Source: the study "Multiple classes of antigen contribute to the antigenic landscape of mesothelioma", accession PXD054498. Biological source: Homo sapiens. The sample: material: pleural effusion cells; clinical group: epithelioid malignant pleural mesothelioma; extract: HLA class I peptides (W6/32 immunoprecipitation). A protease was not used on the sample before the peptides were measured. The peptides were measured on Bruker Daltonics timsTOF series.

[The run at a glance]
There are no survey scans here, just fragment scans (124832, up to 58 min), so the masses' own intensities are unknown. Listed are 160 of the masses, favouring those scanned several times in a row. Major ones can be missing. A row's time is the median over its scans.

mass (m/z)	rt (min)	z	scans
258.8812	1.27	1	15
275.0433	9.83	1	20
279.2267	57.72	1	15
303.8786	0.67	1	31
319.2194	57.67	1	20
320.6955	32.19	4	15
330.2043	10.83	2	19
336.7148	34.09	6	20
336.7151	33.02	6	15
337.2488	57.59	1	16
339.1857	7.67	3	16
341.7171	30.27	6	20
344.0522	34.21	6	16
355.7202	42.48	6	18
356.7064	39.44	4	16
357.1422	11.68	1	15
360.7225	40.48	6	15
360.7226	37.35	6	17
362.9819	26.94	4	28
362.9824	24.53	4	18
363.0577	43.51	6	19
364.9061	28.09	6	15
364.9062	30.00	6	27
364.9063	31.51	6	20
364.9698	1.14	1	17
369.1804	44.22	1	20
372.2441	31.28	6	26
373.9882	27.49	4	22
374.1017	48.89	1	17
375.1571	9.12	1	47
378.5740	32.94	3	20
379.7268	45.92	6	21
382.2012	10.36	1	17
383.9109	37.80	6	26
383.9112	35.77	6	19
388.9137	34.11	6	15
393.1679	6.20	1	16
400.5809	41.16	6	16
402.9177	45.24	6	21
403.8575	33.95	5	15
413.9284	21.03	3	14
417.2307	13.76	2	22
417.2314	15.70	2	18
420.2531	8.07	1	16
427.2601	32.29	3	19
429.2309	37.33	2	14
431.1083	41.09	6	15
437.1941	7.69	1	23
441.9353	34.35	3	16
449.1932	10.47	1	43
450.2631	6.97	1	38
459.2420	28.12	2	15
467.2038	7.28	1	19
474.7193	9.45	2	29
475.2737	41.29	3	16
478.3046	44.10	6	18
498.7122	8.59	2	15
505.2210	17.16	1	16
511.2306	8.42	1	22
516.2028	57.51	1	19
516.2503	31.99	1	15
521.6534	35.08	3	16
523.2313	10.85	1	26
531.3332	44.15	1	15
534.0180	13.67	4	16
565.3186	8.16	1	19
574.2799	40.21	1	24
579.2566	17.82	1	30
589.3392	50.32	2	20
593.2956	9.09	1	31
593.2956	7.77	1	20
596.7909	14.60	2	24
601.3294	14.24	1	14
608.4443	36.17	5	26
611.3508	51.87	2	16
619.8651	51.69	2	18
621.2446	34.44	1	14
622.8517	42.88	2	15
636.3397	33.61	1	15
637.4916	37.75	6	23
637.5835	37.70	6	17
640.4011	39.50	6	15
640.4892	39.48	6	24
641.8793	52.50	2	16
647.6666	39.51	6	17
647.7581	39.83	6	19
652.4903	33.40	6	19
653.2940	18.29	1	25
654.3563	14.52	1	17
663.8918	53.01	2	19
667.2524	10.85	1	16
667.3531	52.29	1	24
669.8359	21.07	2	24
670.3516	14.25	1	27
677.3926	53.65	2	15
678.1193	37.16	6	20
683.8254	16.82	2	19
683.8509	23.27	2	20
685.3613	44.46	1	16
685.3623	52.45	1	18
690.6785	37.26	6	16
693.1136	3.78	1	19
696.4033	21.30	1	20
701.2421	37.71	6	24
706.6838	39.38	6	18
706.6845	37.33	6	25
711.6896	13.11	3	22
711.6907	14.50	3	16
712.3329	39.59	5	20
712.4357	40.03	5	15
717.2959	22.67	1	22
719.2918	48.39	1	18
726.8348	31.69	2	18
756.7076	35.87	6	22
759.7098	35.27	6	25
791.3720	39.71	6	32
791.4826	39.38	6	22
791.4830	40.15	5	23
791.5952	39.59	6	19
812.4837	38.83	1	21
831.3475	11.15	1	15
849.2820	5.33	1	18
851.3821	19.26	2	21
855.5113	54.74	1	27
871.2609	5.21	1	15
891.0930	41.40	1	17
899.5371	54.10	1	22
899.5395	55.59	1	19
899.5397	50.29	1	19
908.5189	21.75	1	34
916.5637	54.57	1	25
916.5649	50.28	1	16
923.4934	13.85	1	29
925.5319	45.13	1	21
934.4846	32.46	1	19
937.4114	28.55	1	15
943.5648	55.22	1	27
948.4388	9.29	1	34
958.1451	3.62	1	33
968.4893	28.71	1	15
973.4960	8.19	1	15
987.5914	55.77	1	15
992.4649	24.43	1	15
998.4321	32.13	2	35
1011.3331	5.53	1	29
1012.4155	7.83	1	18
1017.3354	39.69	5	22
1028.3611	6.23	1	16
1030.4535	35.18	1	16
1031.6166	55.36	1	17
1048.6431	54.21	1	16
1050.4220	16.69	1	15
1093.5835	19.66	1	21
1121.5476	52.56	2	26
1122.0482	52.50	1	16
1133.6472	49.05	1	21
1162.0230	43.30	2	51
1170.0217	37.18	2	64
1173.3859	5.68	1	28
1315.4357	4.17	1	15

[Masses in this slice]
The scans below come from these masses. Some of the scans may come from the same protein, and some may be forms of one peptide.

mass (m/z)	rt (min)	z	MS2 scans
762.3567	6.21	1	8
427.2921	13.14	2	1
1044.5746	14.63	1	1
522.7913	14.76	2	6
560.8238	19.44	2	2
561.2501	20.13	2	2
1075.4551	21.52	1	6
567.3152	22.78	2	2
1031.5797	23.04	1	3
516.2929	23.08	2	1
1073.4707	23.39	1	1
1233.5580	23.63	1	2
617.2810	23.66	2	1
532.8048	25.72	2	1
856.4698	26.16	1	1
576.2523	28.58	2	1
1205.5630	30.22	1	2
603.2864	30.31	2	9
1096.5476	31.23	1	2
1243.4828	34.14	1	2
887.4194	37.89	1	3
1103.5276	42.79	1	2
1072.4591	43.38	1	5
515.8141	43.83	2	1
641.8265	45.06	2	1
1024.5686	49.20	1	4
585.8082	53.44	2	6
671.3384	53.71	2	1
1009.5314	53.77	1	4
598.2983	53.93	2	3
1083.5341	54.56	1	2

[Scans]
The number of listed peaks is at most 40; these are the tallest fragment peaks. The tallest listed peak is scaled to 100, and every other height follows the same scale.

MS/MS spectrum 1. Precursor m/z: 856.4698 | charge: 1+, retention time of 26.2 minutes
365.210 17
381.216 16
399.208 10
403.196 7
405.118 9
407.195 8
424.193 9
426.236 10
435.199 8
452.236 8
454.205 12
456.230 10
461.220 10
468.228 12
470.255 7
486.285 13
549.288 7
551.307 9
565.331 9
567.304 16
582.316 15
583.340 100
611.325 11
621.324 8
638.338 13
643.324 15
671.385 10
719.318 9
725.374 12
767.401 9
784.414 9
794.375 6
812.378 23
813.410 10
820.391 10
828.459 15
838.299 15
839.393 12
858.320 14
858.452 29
Peak labels:
m/z 365.21: internal PPVA
m/z 452.24: internal PPVAS
m/z 468.23: b5
m/z 486.29: y5
m/z 549.29: b6-H2O
m/z 565.33: y6-H2O
m/z 567.30: b6
m/z 583.34: y6
m/z 638.34: b7
m/z 725.37: b8
Peptide: VSSPPVASL (confident)

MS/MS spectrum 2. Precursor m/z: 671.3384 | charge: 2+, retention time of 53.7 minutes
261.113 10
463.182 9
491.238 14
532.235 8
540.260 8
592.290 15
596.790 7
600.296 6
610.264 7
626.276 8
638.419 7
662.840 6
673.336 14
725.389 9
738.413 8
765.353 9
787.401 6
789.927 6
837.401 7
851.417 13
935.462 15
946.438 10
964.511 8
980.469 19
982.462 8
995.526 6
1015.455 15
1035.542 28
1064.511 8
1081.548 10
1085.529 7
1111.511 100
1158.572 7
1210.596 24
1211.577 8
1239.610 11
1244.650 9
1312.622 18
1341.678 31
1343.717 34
Peak labels:
m/z 261.11: b2
m/z 463.18: b4
m/z 491.24: y4
m/z 596.79: b10-H2O++
m/z 662.84: precursor-NH3++
m/z 851.42: b7
m/z 980.47: b8
m/z 1064.51: y9-NH3
m/z 1081.55: y9
m/z 1111.51: b9
m/z 1210.60: b10
m/z 1244.65: y10
m/z 1341.68: precursor
Peptide: PYSDKLFEMVL (confident)

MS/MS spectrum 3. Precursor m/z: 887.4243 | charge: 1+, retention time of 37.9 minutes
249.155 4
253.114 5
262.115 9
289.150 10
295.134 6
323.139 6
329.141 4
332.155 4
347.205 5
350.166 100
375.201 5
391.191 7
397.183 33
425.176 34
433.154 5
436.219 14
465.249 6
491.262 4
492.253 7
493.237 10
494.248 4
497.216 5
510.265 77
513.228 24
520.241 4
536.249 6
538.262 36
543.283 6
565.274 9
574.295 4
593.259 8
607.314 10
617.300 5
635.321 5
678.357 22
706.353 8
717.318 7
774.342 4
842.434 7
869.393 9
Peak labels:
m/z 253.11: y2
m/z 262.12: internal GFG
m/z 332.16: y3-H2O
m/z 347.21: a4
m/z 350.17: y3
m/z 375.20: b4
m/z 425.18: internal GFGY
m/z 510.27: a5
m/z 513.23: y4
m/z 520.24: b5-H2O
m/z 538.26: b5
m/z 607.31: a6
m/z 617.30: b6-H2O
m/z 635.32: b6
m/z 678.36: a7
m/z 706.35: b7
m/z 717.32: y6
m/z 774.34: y7
Peptide: IGFGYPAY (confident)

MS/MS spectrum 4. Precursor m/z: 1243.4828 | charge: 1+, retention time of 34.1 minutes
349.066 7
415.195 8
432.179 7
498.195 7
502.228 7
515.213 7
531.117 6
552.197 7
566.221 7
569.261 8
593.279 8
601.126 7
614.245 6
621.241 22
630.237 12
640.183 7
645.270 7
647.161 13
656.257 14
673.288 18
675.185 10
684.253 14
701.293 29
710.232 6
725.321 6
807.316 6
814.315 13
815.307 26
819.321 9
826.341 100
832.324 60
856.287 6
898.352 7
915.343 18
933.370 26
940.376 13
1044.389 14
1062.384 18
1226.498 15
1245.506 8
Peak labels:
m/z 498.20: b5-NH3
m/z 515.21: b5
m/z 645.27: internal PWMTE
m/z 673.29: a6
m/z 684.25: b6-NH3
m/z 701.29: b6
m/z 814.32: b7-H2O
m/z 815.31: b7-NH3
m/z 826.34: y6
m/z 832.32: b7
m/z 915.34: b8-H2O
m/z 933.37: b8
m/z 940.38: y7
m/z 1044.39: b9-H2O
m/z 1062.38: b9
m/z 1226.50: precursor-NH3
Peptide: SSENPWMTEY (confident)

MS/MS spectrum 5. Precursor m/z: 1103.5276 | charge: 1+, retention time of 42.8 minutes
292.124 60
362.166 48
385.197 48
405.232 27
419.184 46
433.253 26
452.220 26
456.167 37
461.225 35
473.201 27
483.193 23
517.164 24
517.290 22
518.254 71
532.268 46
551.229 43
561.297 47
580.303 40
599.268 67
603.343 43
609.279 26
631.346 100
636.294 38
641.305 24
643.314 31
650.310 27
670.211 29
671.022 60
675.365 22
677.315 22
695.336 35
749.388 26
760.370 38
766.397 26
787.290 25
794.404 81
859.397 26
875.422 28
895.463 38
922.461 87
Peak labels:
m/z 292.12: y2-H2O
m/z 362.17: b3
m/z 461.23: b4
m/z 473.20: y3
m/z 518.25: b5
m/z 603.34: a6
m/z 631.35: b6
m/z 643.31: y5
m/z 794.40: b7
m/z 922.46: b8
Peptide: FVDVGLYQY (confident)

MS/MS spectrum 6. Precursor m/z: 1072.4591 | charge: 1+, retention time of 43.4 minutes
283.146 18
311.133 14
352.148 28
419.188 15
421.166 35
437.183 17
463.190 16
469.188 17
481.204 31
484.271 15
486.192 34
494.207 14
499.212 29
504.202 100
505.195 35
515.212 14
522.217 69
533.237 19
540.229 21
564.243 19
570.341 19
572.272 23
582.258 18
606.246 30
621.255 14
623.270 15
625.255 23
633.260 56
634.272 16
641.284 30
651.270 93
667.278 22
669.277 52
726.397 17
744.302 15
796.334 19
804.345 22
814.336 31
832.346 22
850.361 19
Peak labels:
m/z 352.15: b3
m/z 421.17: b4-H2O
m/z 499.21: internal STFY
m/z 522.22: b5-H2O
m/z 533.24: y4
m/z 540.23: b5
m/z 669.28: b6-H2O
m/z 804.35: y7-H2O
m/z 832.35: b7-H2O
m/z 850.36: b7
Peptide: SYTSTFYGF (confident)

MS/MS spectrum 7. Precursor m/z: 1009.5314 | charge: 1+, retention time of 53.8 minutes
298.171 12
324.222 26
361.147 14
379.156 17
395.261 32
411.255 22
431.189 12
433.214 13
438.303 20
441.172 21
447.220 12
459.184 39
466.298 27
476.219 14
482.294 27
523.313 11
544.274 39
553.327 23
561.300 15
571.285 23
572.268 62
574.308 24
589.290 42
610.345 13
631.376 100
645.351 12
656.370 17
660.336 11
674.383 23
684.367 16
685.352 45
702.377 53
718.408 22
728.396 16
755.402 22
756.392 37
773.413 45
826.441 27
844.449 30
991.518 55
Peak labels:
m/z 298.17: internal SPL
m/z 324.22: internal PLL
m/z 379.16: b3
m/z 395.26: internal PLLA
m/z 411.26: internal SPLL
m/z 459.18: b4-NH3
m/z 466.30: internal PLLAA
m/z 561.30: a5
m/z 571.29: b5-H2O
m/z 572.27: b5-NH3
m/z 589.29: b5
m/z 631.38: y6
m/z 674.38: a6
m/z 684.37: b6-H2O
m/z 685.35: b6-NH3
m/z 702.38: b6
m/z 718.41: y7
m/z 755.40: b7-H2O
m/z 756.39: b7-NH3
m/z 773.41: b7
m/z 826.44: b8-H2O
m/z 844.45: b8
m/z 991.52: precursor-H2O
Peptide: QYSPLLAAF (confident)

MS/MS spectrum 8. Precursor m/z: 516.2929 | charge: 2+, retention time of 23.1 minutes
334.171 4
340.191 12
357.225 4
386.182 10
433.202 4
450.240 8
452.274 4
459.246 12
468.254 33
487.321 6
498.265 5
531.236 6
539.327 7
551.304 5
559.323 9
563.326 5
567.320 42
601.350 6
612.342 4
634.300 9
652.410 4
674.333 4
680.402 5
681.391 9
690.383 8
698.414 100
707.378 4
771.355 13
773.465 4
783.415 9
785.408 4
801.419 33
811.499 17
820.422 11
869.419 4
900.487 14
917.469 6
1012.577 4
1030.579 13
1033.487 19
Peak labels:
m/z 334.17: b3
m/z 340.19: internal PNK
m/z 468.25: internal PNKQ
m/z 487.32: y4
m/z 567.32: internal PNKQV
m/z 681.39: y6-NH3
m/z 698.41: y6
m/z 783.42: b7-H2O
m/z 801.42: b7
m/z 811.50: y7
m/z 900.49: b8
Peptide: GYLPNKQVL (confident)

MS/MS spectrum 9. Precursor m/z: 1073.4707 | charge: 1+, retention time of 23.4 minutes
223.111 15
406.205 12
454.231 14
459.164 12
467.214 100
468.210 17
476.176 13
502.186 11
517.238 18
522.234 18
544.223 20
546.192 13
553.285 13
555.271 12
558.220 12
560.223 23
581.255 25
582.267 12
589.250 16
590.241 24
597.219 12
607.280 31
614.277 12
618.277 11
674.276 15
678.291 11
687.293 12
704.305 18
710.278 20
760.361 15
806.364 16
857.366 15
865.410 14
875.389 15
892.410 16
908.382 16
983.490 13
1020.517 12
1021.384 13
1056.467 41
Peak labels:
m/z 223.11: a2
m/z 454.23: internal LENP
m/z 467.21: y4
m/z 468.21: y4 13C
m/z 581.26: y5
m/z 582.27: y5 13C
m/z 589.25: b5-H2O
m/z 590.24: b5-NH3
m/z 607.28: b5
m/z 687.29: b6-NH3
m/z 704.31: b6
m/z 710.28: y6
m/z 806.36: y7-NH3
m/z 875.39: b8-NH3
m/z 892.41: b8
m/z 1056.47: precursor-NH3
Peptide: SYLENPTSY (confident)

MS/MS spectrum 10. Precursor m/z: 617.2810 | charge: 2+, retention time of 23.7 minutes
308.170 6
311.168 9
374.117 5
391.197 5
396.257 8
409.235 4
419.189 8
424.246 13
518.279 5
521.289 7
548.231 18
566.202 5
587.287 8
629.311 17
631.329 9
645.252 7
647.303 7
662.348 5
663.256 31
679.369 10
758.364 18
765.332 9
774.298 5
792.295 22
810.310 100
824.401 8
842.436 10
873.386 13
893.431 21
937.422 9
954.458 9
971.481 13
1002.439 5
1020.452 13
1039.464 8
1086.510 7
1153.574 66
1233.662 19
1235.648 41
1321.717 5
Peak labels:
m/z 311.17: b3
m/z 374.12: y3-H2O
m/z 396.26: a4
m/z 419.19: internal PTGY
m/z 424.25: b4
m/z 521.29: b5
m/z 548.23: internal PTGYE
m/z 662.35: b7-NH3
m/z 663.26: internal PTGYED
m/z 679.37: b7
m/z 792.30: y7-H2O
m/z 810.31: y7
m/z 824.40: b8-H2O
m/z 842.44: b8
m/z 954.46: b9-NH3
m/z 971.48: b9
m/z 1002.44: y9-H2O
m/z 1020.45: y9
m/z 1086.51: b10
Peptide: VNPLPTGYEDE (confident)

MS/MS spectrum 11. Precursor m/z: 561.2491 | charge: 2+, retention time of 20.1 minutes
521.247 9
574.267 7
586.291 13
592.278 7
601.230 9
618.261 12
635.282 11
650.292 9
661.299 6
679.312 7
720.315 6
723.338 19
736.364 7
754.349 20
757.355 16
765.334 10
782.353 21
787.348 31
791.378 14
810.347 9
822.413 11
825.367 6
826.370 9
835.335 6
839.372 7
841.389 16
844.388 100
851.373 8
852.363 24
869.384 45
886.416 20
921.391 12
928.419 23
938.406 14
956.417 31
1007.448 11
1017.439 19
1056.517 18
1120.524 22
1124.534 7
Peak labels:
m/z 521.25: b4
m/z 618.26: b5-NH3
m/z 635.28: b5
m/z 754.35: a6
m/z 757.36: y6
m/z 765.33: b6-NH3
m/z 782.35: b6
m/z 826.37: y7-H2O
m/z 841.39: a7
m/z 844.39: y7
m/z 851.37: b7-H2O
m/z 852.36: b7-NH3
m/z 869.38: b7
m/z 928.42: a8
m/z 938.41: b8-H2O
m/z 956.42: b8
m/z 1007.45: y8
Peptide: NYSRNFSSF (confident)

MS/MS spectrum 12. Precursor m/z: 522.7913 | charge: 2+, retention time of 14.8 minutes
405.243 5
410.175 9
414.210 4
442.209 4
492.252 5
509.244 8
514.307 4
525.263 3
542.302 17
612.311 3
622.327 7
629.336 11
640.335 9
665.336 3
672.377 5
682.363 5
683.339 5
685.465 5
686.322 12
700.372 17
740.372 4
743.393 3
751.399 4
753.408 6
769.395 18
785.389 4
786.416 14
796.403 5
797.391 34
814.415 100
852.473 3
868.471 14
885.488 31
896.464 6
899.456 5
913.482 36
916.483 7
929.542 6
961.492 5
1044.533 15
Peak labels:
m/z 405.24: b3
m/z 410.18: internal HSAN
m/z 414.21: internal YIH
m/z 514.31: a4
m/z 542.30: b4
m/z 612.31: b5-NH3
m/z 622.33: y6-H2O
m/z 629.34: b5
m/z 640.34: y6
m/z 672.38: a6
m/z 682.36: b6-H2O
m/z 683.34: b6-NH3
m/z 700.37: b6
m/z 786.42: a7
m/z 796.40: b7-H2O
m/z 797.39: b7-NH3
m/z 814.42: b7
m/z 885.49: a8
m/z 896.46: b8-NH3
m/z 899.46: y8-NH3
m/z 913.48: b8
m/z 916.48: y8
Peptide: KYIHSANVL (confident)

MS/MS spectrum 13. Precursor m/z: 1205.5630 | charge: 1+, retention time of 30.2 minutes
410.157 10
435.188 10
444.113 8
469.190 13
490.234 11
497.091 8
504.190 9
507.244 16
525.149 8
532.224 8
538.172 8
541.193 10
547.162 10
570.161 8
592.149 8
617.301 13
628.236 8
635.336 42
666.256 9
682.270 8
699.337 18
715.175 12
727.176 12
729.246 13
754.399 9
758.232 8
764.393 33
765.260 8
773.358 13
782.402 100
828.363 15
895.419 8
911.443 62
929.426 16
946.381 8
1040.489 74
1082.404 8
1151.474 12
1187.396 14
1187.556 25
Peak labels:
m/z 507.24: b4
m/z 635.34: b5
m/z 699.34: y5
m/z 754.40: a6
m/z 764.39: b6-H2O
m/z 782.40: b6
m/z 828.36: y6
m/z 911.44: b7
m/z 929.43: y7
m/z 1040.49: b8
m/z 1187.56: precursor-H2O
Peptide: LYTEKFEEF (confident)

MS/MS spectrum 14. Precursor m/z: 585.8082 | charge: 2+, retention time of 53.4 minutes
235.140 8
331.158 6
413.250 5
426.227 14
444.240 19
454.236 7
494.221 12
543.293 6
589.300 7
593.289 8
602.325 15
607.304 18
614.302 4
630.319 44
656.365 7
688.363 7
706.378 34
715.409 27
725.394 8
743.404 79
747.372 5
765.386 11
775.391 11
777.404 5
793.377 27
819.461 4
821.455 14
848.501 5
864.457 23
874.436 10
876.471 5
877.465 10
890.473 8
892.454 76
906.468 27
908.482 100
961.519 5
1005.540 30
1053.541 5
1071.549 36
Peak labels:
m/z 331.16: internal SDK
m/z 413.25: internal LWI
m/z 444.24: internal SDKL
m/z 494.22: internal YSDK
m/z 543.29: internal DKLW
m/z 593.29: b5
m/z 688.36: b6-H2O
m/z 706.38: b6
m/z 821.46: y6
m/z 864.46: a7
m/z 874.44: b7-H2O
m/z 890.47: y7-H2O
m/z 892.45: b7
m/z 908.48: y7
m/z 1005.54: b8
m/z 1053.54: y8-H2O
m/z 1071.55: y8
Peptide: VYSDKLWIF (confident)

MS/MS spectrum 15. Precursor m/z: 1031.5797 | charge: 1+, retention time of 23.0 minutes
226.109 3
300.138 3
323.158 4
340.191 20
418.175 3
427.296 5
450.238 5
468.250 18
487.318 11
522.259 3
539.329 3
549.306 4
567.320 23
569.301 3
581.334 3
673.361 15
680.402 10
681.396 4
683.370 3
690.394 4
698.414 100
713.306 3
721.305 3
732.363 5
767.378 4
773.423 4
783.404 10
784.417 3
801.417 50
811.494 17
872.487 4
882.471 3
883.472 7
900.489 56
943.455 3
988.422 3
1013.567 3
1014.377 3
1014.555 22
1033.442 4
Same neutral mass as scan 8, in a different charge state and at about the same time. Shared peaks include that scan's b7, b8, y4, y6 and y7.
Peak labels:
m/z 340.19: internal PNK
m/z 468.25: internal PNKQ
m/z 487.32: y4
m/z 567.32: internal PNKQV
m/z 673.36: b6
m/z 698.41: y6
m/z 773.42: a7
m/z 783.40: b7-H2O
m/z 784.42: b7-H2O 13C
m/z 801.42: b7
m/z 811.49: y7
m/z 872.49: a8
m/z 882.47: b8-H2O
m/z 900.49: b8
m/z 1013.57: precursor-H2O
m/z 1014.56: precursor-NH3
Peptide: GYLPNKQVL (confident)

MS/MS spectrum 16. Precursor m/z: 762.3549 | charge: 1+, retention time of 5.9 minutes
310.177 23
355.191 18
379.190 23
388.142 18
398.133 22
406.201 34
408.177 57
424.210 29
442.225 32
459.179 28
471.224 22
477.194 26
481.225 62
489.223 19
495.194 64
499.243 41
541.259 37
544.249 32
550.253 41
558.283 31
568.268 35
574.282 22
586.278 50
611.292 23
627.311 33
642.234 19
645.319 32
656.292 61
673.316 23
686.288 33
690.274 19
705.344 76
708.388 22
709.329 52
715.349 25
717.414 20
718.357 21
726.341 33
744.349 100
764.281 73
Peak labels:
m/z 355.19: b4
m/z 408.18: y5
m/z 424.21: b5-H2O
m/z 442.23: b5
m/z 477.19: y6-H2O
m/z 481.23: b6-H2O
m/z 495.19: y6
m/z 499.24: b6
m/z 558.28: a7
m/z 568.27: b7-H2O
m/z 586.28: b7
m/z 645.32: a8
m/z 673.32: b8
m/z 705.34: y8
m/z 744.35: precursor-H2O
Peptide: GPISSGSSA (probable)

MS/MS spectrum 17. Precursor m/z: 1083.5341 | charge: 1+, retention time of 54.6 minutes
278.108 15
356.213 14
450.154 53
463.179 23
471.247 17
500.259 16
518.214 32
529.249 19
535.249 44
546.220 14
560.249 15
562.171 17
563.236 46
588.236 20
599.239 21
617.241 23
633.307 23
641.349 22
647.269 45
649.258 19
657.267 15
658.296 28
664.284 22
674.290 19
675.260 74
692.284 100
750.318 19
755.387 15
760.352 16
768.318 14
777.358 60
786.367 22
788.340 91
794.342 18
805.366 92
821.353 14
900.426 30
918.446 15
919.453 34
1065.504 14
Peak labels:
m/z 278.11: b2
m/z 356.21: internal IEL
m/z 450.15: b4
m/z 535.25: a5
m/z 546.22: b5-NH3
m/z 563.24: b5
m/z 664.28: a6
m/z 675.26: b6-NH3
m/z 692.28: b6
m/z 777.36: a7
m/z 788.34: b7-NH3
m/z 805.37: b7
m/z 900.43: b8-H2O
m/z 918.45: b8
m/z 1065.50: precursor-H2O
Peptide: NYGDIELLF (confident)

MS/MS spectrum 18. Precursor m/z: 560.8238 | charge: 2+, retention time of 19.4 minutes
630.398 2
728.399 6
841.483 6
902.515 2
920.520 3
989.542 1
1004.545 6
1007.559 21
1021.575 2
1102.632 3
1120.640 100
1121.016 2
Peak labels:
m/z 630.40: y5
m/z 728.40: b6-H2O
m/z 841.48: y7-NH3
m/z 902.52: b7
m/z 989.54: b8
m/z 1004.55: y8-NH3
m/z 1021.58: y8
m/z 1120.64: precursor
Peptide: VYIDRVRSL (confident)

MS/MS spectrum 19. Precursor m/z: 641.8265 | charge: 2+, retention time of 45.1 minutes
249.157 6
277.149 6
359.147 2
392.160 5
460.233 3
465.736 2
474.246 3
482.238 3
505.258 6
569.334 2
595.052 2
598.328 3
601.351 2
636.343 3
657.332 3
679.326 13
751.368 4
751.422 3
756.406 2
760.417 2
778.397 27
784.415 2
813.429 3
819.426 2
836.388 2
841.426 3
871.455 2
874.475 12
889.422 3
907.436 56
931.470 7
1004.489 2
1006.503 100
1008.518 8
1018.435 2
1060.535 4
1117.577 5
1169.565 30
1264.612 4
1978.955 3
Peak labels:
m/z 249.16: a2
m/z 277.15: b2
m/z 505.26: b4
m/z 679.33: y5
m/z 760.42: b6
m/z 778.40: y6
m/z 874.48: b7
m/z 889.42: y7-H2O
m/z 907.44: y7
m/z 1006.50: y8
m/z 1060.54: b8
m/z 1117.58: b9
m/z 1169.57: y9
Peptide: IYVEVRNWGF (confident)

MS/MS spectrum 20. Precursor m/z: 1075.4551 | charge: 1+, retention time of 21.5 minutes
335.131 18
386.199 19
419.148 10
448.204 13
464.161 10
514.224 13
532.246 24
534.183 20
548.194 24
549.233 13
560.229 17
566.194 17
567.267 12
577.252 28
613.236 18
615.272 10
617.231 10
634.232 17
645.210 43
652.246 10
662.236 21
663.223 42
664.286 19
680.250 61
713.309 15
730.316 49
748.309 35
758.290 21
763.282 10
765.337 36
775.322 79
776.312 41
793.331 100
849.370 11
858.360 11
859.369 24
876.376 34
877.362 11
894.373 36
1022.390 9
Peak labels:
m/z 335.13: internal YGN
m/z 386.20: internal GNIT
m/z 548.19: b5-H2O
m/z 566.19: b5
m/z 567.27: y5
m/z 652.25: a6
m/z 662.24: b6-H2O
m/z 663.22: b6-NH3
m/z 680.25: b6
m/z 713.31: y6-NH3
m/z 730.32: y6
m/z 765.34: a7
m/z 775.32: b7-H2O
m/z 776.31: b7-NH3
m/z 793.33: b7
m/z 859.37: y7
m/z 876.38: b8-H2O
m/z 877.36: b8-NH3
m/z 894.37: b8
Peptide: ESEYGNITY (confident)

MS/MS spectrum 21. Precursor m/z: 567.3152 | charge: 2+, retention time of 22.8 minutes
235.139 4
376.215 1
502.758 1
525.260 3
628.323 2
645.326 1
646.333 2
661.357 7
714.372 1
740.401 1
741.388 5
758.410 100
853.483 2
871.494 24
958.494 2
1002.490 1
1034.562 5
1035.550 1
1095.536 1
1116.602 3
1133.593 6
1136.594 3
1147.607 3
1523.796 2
Peak labels:
m/z 235.14: a2
m/z 376.22: b3
m/z 661.36: b5
m/z 740.40: b6-H2O
m/z 741.39: b6-NH3
m/z 758.41: b6
m/z 853.48: y7-H2O
m/z 871.49: y7
m/z 1034.56: y8
m/z 1035.55: y8 13C
Peptide: VYLREPQKT (probable)

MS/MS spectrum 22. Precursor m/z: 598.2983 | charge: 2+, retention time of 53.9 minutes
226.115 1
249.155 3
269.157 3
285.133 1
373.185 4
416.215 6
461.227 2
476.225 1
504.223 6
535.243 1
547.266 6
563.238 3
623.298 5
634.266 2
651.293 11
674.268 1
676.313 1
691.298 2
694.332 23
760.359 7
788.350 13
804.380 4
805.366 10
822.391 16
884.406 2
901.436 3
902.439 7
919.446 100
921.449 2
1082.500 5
Peak labels:
m/z 226.12: internal PQ
m/z 249.16: a2
m/z 269.16: y2
m/z 285.13: internal FH
m/z 373.19: internal PQF
m/z 504.22: internal PQFM
m/z 547.27: y4
m/z 563.24: internal FMFH
m/z 651.29: internal PQFMF
m/z 694.33: y5
m/z 788.35: internal PQFMFH
m/z 805.37: y6-NH3
m/z 822.39: y6
m/z 919.45: y7
m/z 1082.50: y8
Peptide: LYPQFMFHL (confident)

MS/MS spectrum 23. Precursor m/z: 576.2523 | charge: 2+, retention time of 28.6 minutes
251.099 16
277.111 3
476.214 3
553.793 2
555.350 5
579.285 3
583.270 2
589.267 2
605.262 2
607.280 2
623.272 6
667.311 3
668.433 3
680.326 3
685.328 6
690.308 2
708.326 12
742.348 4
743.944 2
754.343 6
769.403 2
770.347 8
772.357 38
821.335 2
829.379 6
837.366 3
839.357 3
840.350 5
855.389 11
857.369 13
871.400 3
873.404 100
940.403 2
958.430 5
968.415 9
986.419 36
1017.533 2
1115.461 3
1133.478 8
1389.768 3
Peak labels:
m/z 251.10: a2
m/z 277.11: y2-H2O
m/z 605.26: b5-H2O
m/z 623.27: b5
m/z 667.31: y5-H2O
m/z 685.33: y5
m/z 742.35: a6
m/z 754.34: y6-H2O
m/z 770.35: b6
m/z 772.36: y6
m/z 829.38: a7
m/z 839.36: b7-H2O
m/z 840.35: b7-NH3
m/z 855.39: y7-H2O
m/z 857.37: b7
m/z 873.40: y7
m/z 958.43: a8
m/z 968.42: b8-H2O
m/z 986.42: b8
Peptide: DYTSRFSEF (confident)

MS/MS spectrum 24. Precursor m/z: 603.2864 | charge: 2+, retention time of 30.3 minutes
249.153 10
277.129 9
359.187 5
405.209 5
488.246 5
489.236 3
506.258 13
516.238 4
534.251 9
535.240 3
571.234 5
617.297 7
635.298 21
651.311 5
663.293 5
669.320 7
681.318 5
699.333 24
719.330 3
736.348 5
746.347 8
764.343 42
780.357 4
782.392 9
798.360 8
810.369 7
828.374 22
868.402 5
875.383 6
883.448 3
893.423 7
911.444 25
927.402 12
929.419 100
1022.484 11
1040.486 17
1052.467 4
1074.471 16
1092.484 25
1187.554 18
Same neutral mass as scan 13, in a different charge state and at about the same time. Shared peaks include that scan's b6, b7, b8, y5, y6 and y7.
Peak labels:
m/z 249.15: a2
m/z 359.19: internal TEK
m/z 405.21: internal EKF
m/z 489.24: b4-H2O
m/z 506.26: internal TEKF
m/z 534.25: internal EKFE
m/z 571.23: y4
m/z 681.32: y5-H2O
m/z 699.33: y5
m/z 782.39: b6
m/z 810.37: y6-H2O
m/z 828.37: y6
m/z 883.45: a7
m/z 893.42: b7-H2O
m/z 911.44: b7
m/z 929.42: y7
m/z 1022.48: b8-H2O
m/z 1040.49: b8
m/z 1074.47: y8-H2O
m/z 1092.48: y8
Peptide: LYTEKFEEF (confident)

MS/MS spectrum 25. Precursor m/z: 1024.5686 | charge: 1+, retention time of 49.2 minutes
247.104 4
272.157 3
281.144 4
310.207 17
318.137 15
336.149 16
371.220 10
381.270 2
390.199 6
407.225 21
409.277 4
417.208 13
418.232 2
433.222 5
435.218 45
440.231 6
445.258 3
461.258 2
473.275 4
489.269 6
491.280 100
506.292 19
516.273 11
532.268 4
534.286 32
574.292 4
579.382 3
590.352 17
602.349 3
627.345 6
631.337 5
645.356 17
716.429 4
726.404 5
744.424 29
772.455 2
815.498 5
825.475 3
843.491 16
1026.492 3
Peak labels:
m/z 272.16: internal TAV
m/z 281.14: y2
m/z 310.21: internal VPL
m/z 336.15: b3
m/z 371.22: internal TAVV
m/z 407.23: a4
m/z 409.28: internal VVPL
m/z 417.21: b4-H2O
m/z 435.22: b4
m/z 473.28: y4-H2O
m/z 491.28: y4
m/z 506.29: a5
m/z 516.27: b5-H2O
m/z 534.29: b5
m/z 590.35: y5
m/z 631.34: b6
m/z 716.43: a7
m/z 726.40: b7-H2O
m/z 744.42: b7
m/z 815.50: a8
m/z 825.48: b8-H2O
m/z 843.49: b8
Peptide: YTAVVPLVY (confident)

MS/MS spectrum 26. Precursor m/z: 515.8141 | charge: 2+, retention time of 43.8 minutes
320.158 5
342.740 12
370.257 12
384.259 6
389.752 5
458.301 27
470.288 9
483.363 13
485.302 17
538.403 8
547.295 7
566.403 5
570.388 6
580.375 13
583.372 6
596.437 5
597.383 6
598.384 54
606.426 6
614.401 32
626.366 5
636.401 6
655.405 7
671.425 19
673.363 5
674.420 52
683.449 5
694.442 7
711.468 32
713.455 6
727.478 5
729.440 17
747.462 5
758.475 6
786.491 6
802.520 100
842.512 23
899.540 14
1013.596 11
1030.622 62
Peak labels:
m/z 320.16: y3
m/z 458.30: y8++
m/z 483.36: internal IKKI
m/z 485.30: b4
m/z 570.39: a5
m/z 580.38: b5-H2O
m/z 598.38: b5
m/z 674.42: y6
m/z 694.44: b6-NH3
m/z 711.47: b6
m/z 802.52: y7
m/z 842.51: b7
m/z 899.54: b8
m/z 1030.62: precursor
Peptide: DIKKIIMGL (probable)

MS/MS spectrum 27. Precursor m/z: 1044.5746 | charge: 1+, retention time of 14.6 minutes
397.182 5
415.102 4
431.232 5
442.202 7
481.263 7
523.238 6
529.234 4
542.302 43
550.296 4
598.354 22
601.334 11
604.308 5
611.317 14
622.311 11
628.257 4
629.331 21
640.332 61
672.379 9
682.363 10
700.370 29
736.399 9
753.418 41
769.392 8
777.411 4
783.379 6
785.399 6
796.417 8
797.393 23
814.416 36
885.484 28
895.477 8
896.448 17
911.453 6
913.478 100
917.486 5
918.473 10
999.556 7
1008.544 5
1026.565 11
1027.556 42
The same neutral mass as scan 12, in a different charge state and at about the same time. The peaks in common include scan 12's b4, b5, b6, b7, b8 and y6.
Peak labels:
m/z 542.30: b4
m/z 601.33: a5
m/z 611.32: b5-H2O
m/z 629.33: b5
m/z 640.33: y6
m/z 672.38: a6
m/z 682.36: b6-H2O
m/z 700.37: b6
m/z 736.40: y7-NH3
m/z 753.42: y7
m/z 797.39: b7-NH3
m/z 814.42: b7
m/z 885.48: a8
m/z 895.48: b8-H2O
m/z 896.45: b8-NH3
m/z 913.48: b8
m/z 1026.57: precursor-H2O
m/z 1027.56: precursor-NH3
Peptide: KYIHSANVL (confident)

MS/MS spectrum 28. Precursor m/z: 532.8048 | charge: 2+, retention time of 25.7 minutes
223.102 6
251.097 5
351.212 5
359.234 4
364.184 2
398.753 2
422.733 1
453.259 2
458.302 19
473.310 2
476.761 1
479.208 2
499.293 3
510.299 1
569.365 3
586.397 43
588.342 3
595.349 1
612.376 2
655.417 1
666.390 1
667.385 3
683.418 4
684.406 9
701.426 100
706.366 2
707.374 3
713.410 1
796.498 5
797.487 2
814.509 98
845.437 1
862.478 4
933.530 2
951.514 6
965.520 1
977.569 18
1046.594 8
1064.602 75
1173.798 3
Peak labels:
m/z 223.10: a2
m/z 251.10: b2
m/z 351.21: y6++
m/z 359.23: y3
m/z 364.18: b3
m/z 398.75: y7-H2O++
m/z 422.73: b7-H2O++
m/z 458.30: y4
m/z 479.21: b4
m/z 499.29: internal DKVR
m/z 569.37: y5-NH3
m/z 586.40: y5
m/z 683.42: y6-H2O
m/z 684.41: y6-NH3
m/z 701.43: y6
m/z 706.37: b6
m/z 796.50: y7-H2O
m/z 797.49: y7-NH3
m/z 814.51: y7
m/z 845.44: b7-NH3
m/z 862.48: b7
m/z 933.53: b8
m/z 977.57: y8
m/z 1064.60: precursor
Peptide: SYLDKVRAL (confident)

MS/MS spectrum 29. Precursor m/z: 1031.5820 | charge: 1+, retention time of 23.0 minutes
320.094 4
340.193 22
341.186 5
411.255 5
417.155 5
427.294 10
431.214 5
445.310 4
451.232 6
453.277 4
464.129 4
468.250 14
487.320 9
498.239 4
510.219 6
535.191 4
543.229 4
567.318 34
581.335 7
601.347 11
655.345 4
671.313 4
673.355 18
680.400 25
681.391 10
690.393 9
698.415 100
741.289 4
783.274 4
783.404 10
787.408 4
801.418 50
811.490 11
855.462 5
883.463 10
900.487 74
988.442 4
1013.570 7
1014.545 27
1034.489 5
The same precursor as scan 15 and at about the same time. Recurring here: that scan's b6, b7, b8, y4, y6 and y7.
Peak labels:
m/z 340.19: internal PNK
m/z 431.21: b4
m/z 453.28: internal LPNK
m/z 468.25: internal PNKQ
m/z 487.32: y4
m/z 567.32: internal PNKQV
m/z 601.35: y5
m/z 655.35: b6-H2O
m/z 673.36: b6
m/z 681.39: y6-NH3
m/z 698.42: y6
m/z 783.40: b7-H2O
m/z 801.42: b7
m/z 811.49: y7
m/z 883.46: b8-NH3
m/z 900.49: b8
m/z 1013.57: precursor-H2O
m/z 1014.55: precursor-NH3
Peptide: GYLPNKQVL (confident)

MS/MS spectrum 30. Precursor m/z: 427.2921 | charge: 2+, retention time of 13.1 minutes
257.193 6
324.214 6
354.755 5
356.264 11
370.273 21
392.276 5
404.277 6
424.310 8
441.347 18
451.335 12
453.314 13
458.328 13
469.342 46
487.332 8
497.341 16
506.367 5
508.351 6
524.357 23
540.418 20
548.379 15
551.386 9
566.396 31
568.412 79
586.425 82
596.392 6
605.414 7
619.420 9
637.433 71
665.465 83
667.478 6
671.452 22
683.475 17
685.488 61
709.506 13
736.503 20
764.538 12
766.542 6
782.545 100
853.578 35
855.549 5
Peak labels:
m/z 257.19: internal KK
m/z 356.26: internal VKK
m/z 370.27: internal KKL
m/z 453.31: internal PVKK
m/z 458.33: y4
m/z 469.34: internal VKKL
m/z 524.36: b5
m/z 566.40: internal PVKKL
m/z 586.43: y5
m/z 619.42: b6-H2O
m/z 637.43: b6
m/z 665.47: internal PVKKLV
m/z 685.49: y6
m/z 736.50: b7
m/z 782.55: y7
m/z 853.58: precursor
Peptide: APVKKLVV (confident)

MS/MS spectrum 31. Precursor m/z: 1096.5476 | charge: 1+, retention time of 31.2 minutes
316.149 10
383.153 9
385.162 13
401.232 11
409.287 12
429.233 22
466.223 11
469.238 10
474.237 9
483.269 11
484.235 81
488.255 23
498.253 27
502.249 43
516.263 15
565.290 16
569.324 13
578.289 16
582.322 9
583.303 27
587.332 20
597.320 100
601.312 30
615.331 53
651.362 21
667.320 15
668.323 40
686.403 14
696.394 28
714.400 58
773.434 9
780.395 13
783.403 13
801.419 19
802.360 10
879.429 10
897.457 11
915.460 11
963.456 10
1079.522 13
Peak labels:
m/z 316.15: b3
m/z 383.15: y3
m/z 401.23: a4
m/z 429.23: b4
m/z 498.25: b5-H2O
m/z 516.26: b5
m/z 587.33: a6
m/z 597.32: b6-H2O
m/z 615.33: b6
m/z 668.32: y6
m/z 686.40: a7
m/z 696.39: b7-H2O
m/z 714.40: b7
m/z 897.46: b9-H2O
m/z 915.46: b9
m/z 1079.52: precursor-NH3
Peptide: LSDISVVSNY (confident)

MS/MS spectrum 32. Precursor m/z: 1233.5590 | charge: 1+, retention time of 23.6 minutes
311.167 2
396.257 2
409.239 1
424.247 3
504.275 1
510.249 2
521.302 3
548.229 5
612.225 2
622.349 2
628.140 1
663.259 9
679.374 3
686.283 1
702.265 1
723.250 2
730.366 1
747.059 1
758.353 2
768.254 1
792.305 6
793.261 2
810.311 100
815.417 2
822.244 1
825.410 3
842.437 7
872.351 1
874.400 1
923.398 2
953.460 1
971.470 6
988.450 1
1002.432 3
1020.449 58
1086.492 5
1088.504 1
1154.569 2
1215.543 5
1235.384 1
Same neutral mass as scan 10, in a different charge state and at about the same time. Shared peaks include scan 10's b4, b5, b7, b8, b9, b10, y7 and y9.
Peak labels:
m/z 311.17: b3
m/z 396.26: a4
m/z 409.24: internal PLPT
m/z 424.25: b4
m/z 504.28: b5-NH3
m/z 521.30: b5
m/z 548.23: internal PTGYE
m/z 612.23: y5
m/z 622.35: b6
m/z 663.26: internal PTGYED
m/z 679.37: b7
m/z 792.31: y7-H2O
m/z 810.31: y7
m/z 825.41: b8-NH3
m/z 842.44: b8
m/z 923.40: y8
m/z 953.46: b9-H2O
m/z 971.47: b9
m/z 1002.43: y9-H2O
m/z 1020.45: y9
m/z 1086.49: b10
m/z 1215.54: precursor-H2O
Peptide: VNPLPTGYEDE (confident)

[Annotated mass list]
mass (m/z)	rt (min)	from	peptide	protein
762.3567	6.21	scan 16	GPISSGSSA	LMNA
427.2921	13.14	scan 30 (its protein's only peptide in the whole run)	APVKKLVV	RPL22 (rests on one peptide)
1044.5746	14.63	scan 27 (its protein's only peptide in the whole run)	KYIHSANVL	MAPK1 (or a close relative) (rests on one peptide)
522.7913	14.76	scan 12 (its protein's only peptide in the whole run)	KYIHSANVL	MAPK1 (or a close relative) (rests on one peptide)
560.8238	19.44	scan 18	VYIDRVRSL	LMNA
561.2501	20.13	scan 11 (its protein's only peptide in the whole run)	NYSRNFSSF	PDZD2 (rests on one peptide)
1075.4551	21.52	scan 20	ESEYGNITY	PTPN6
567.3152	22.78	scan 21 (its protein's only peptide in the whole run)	VYLREPQKT	MMP20 (rests on one peptide)
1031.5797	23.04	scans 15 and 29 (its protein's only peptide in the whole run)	GYLPNKQVL	GCH1 (rests on one peptide)
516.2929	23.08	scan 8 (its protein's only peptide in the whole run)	GYLPNKQVL	GCH1 (rests on one peptide)
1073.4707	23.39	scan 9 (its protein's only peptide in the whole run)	SYLENPTSY	TFEB (rests on one peptide)
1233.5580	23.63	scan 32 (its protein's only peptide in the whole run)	VNPLPTGYEDE	COX6A1 (rests on one peptide)
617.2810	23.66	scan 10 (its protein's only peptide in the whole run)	VNPLPTGYEDE	COX6A1 (rests on one peptide)
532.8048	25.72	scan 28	SYLDKVRAL	KRT10 (or a close relative), a contaminant
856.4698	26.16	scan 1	VSSPPVASL	PKHD1L1
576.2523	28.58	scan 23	DYTSRFSEF	SYNE1
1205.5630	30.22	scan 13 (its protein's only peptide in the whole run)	LYTEKFEEF	TXLNA (rests on one peptide)
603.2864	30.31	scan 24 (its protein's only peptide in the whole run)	LYTEKFEEF	TXLNA (rests on one peptide)
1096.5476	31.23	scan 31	LSDISVVSNY	IFI44
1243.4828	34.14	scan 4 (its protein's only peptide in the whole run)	SSENPWMTEY	CCSAP (rests on one peptide)
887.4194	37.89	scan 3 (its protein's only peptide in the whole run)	IGFGYPAY	REEP5 (rests on one peptide)
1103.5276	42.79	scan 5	FVDVGLYQY	PKHD1L1
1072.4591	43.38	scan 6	SYTSTFYGF	PKHD1L1
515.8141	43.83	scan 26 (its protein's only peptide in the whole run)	DIKKIIMGL	NCBP2 (rests on one peptide)
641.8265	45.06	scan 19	IYVEVRNWGF	PKHD1L1
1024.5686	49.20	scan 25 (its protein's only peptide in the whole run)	YTAVVPLVY	JCHAIN (rests on one peptide)
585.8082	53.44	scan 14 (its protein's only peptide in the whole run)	VYSDKLWIF	LZTR1 (rests on one peptide)
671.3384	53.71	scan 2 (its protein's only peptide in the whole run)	PYSDKLFEMVL	IMMT (rests on one peptide)
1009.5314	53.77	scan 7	QYSPLLAAF	BZW1
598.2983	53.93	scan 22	LYPQFMFHL	SEC23B (or a close relative)
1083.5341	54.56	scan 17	NYGDIELLF	TRRAP

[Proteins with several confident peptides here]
- Scans 1, 5, 6 and 19: 4 peptides of Fibrocystin-L (PKHD1L1, Q86WI1). These scans cover residues 473-481, 1306-1315, 1828-1836 and 2910-2918 of its 4243 residues.
- Scans 16 and 18: 2 peptides of Prelamin-A/C (LMNA, P02545). These scans cover residues 44-52 and 609-617 of its 664 residues.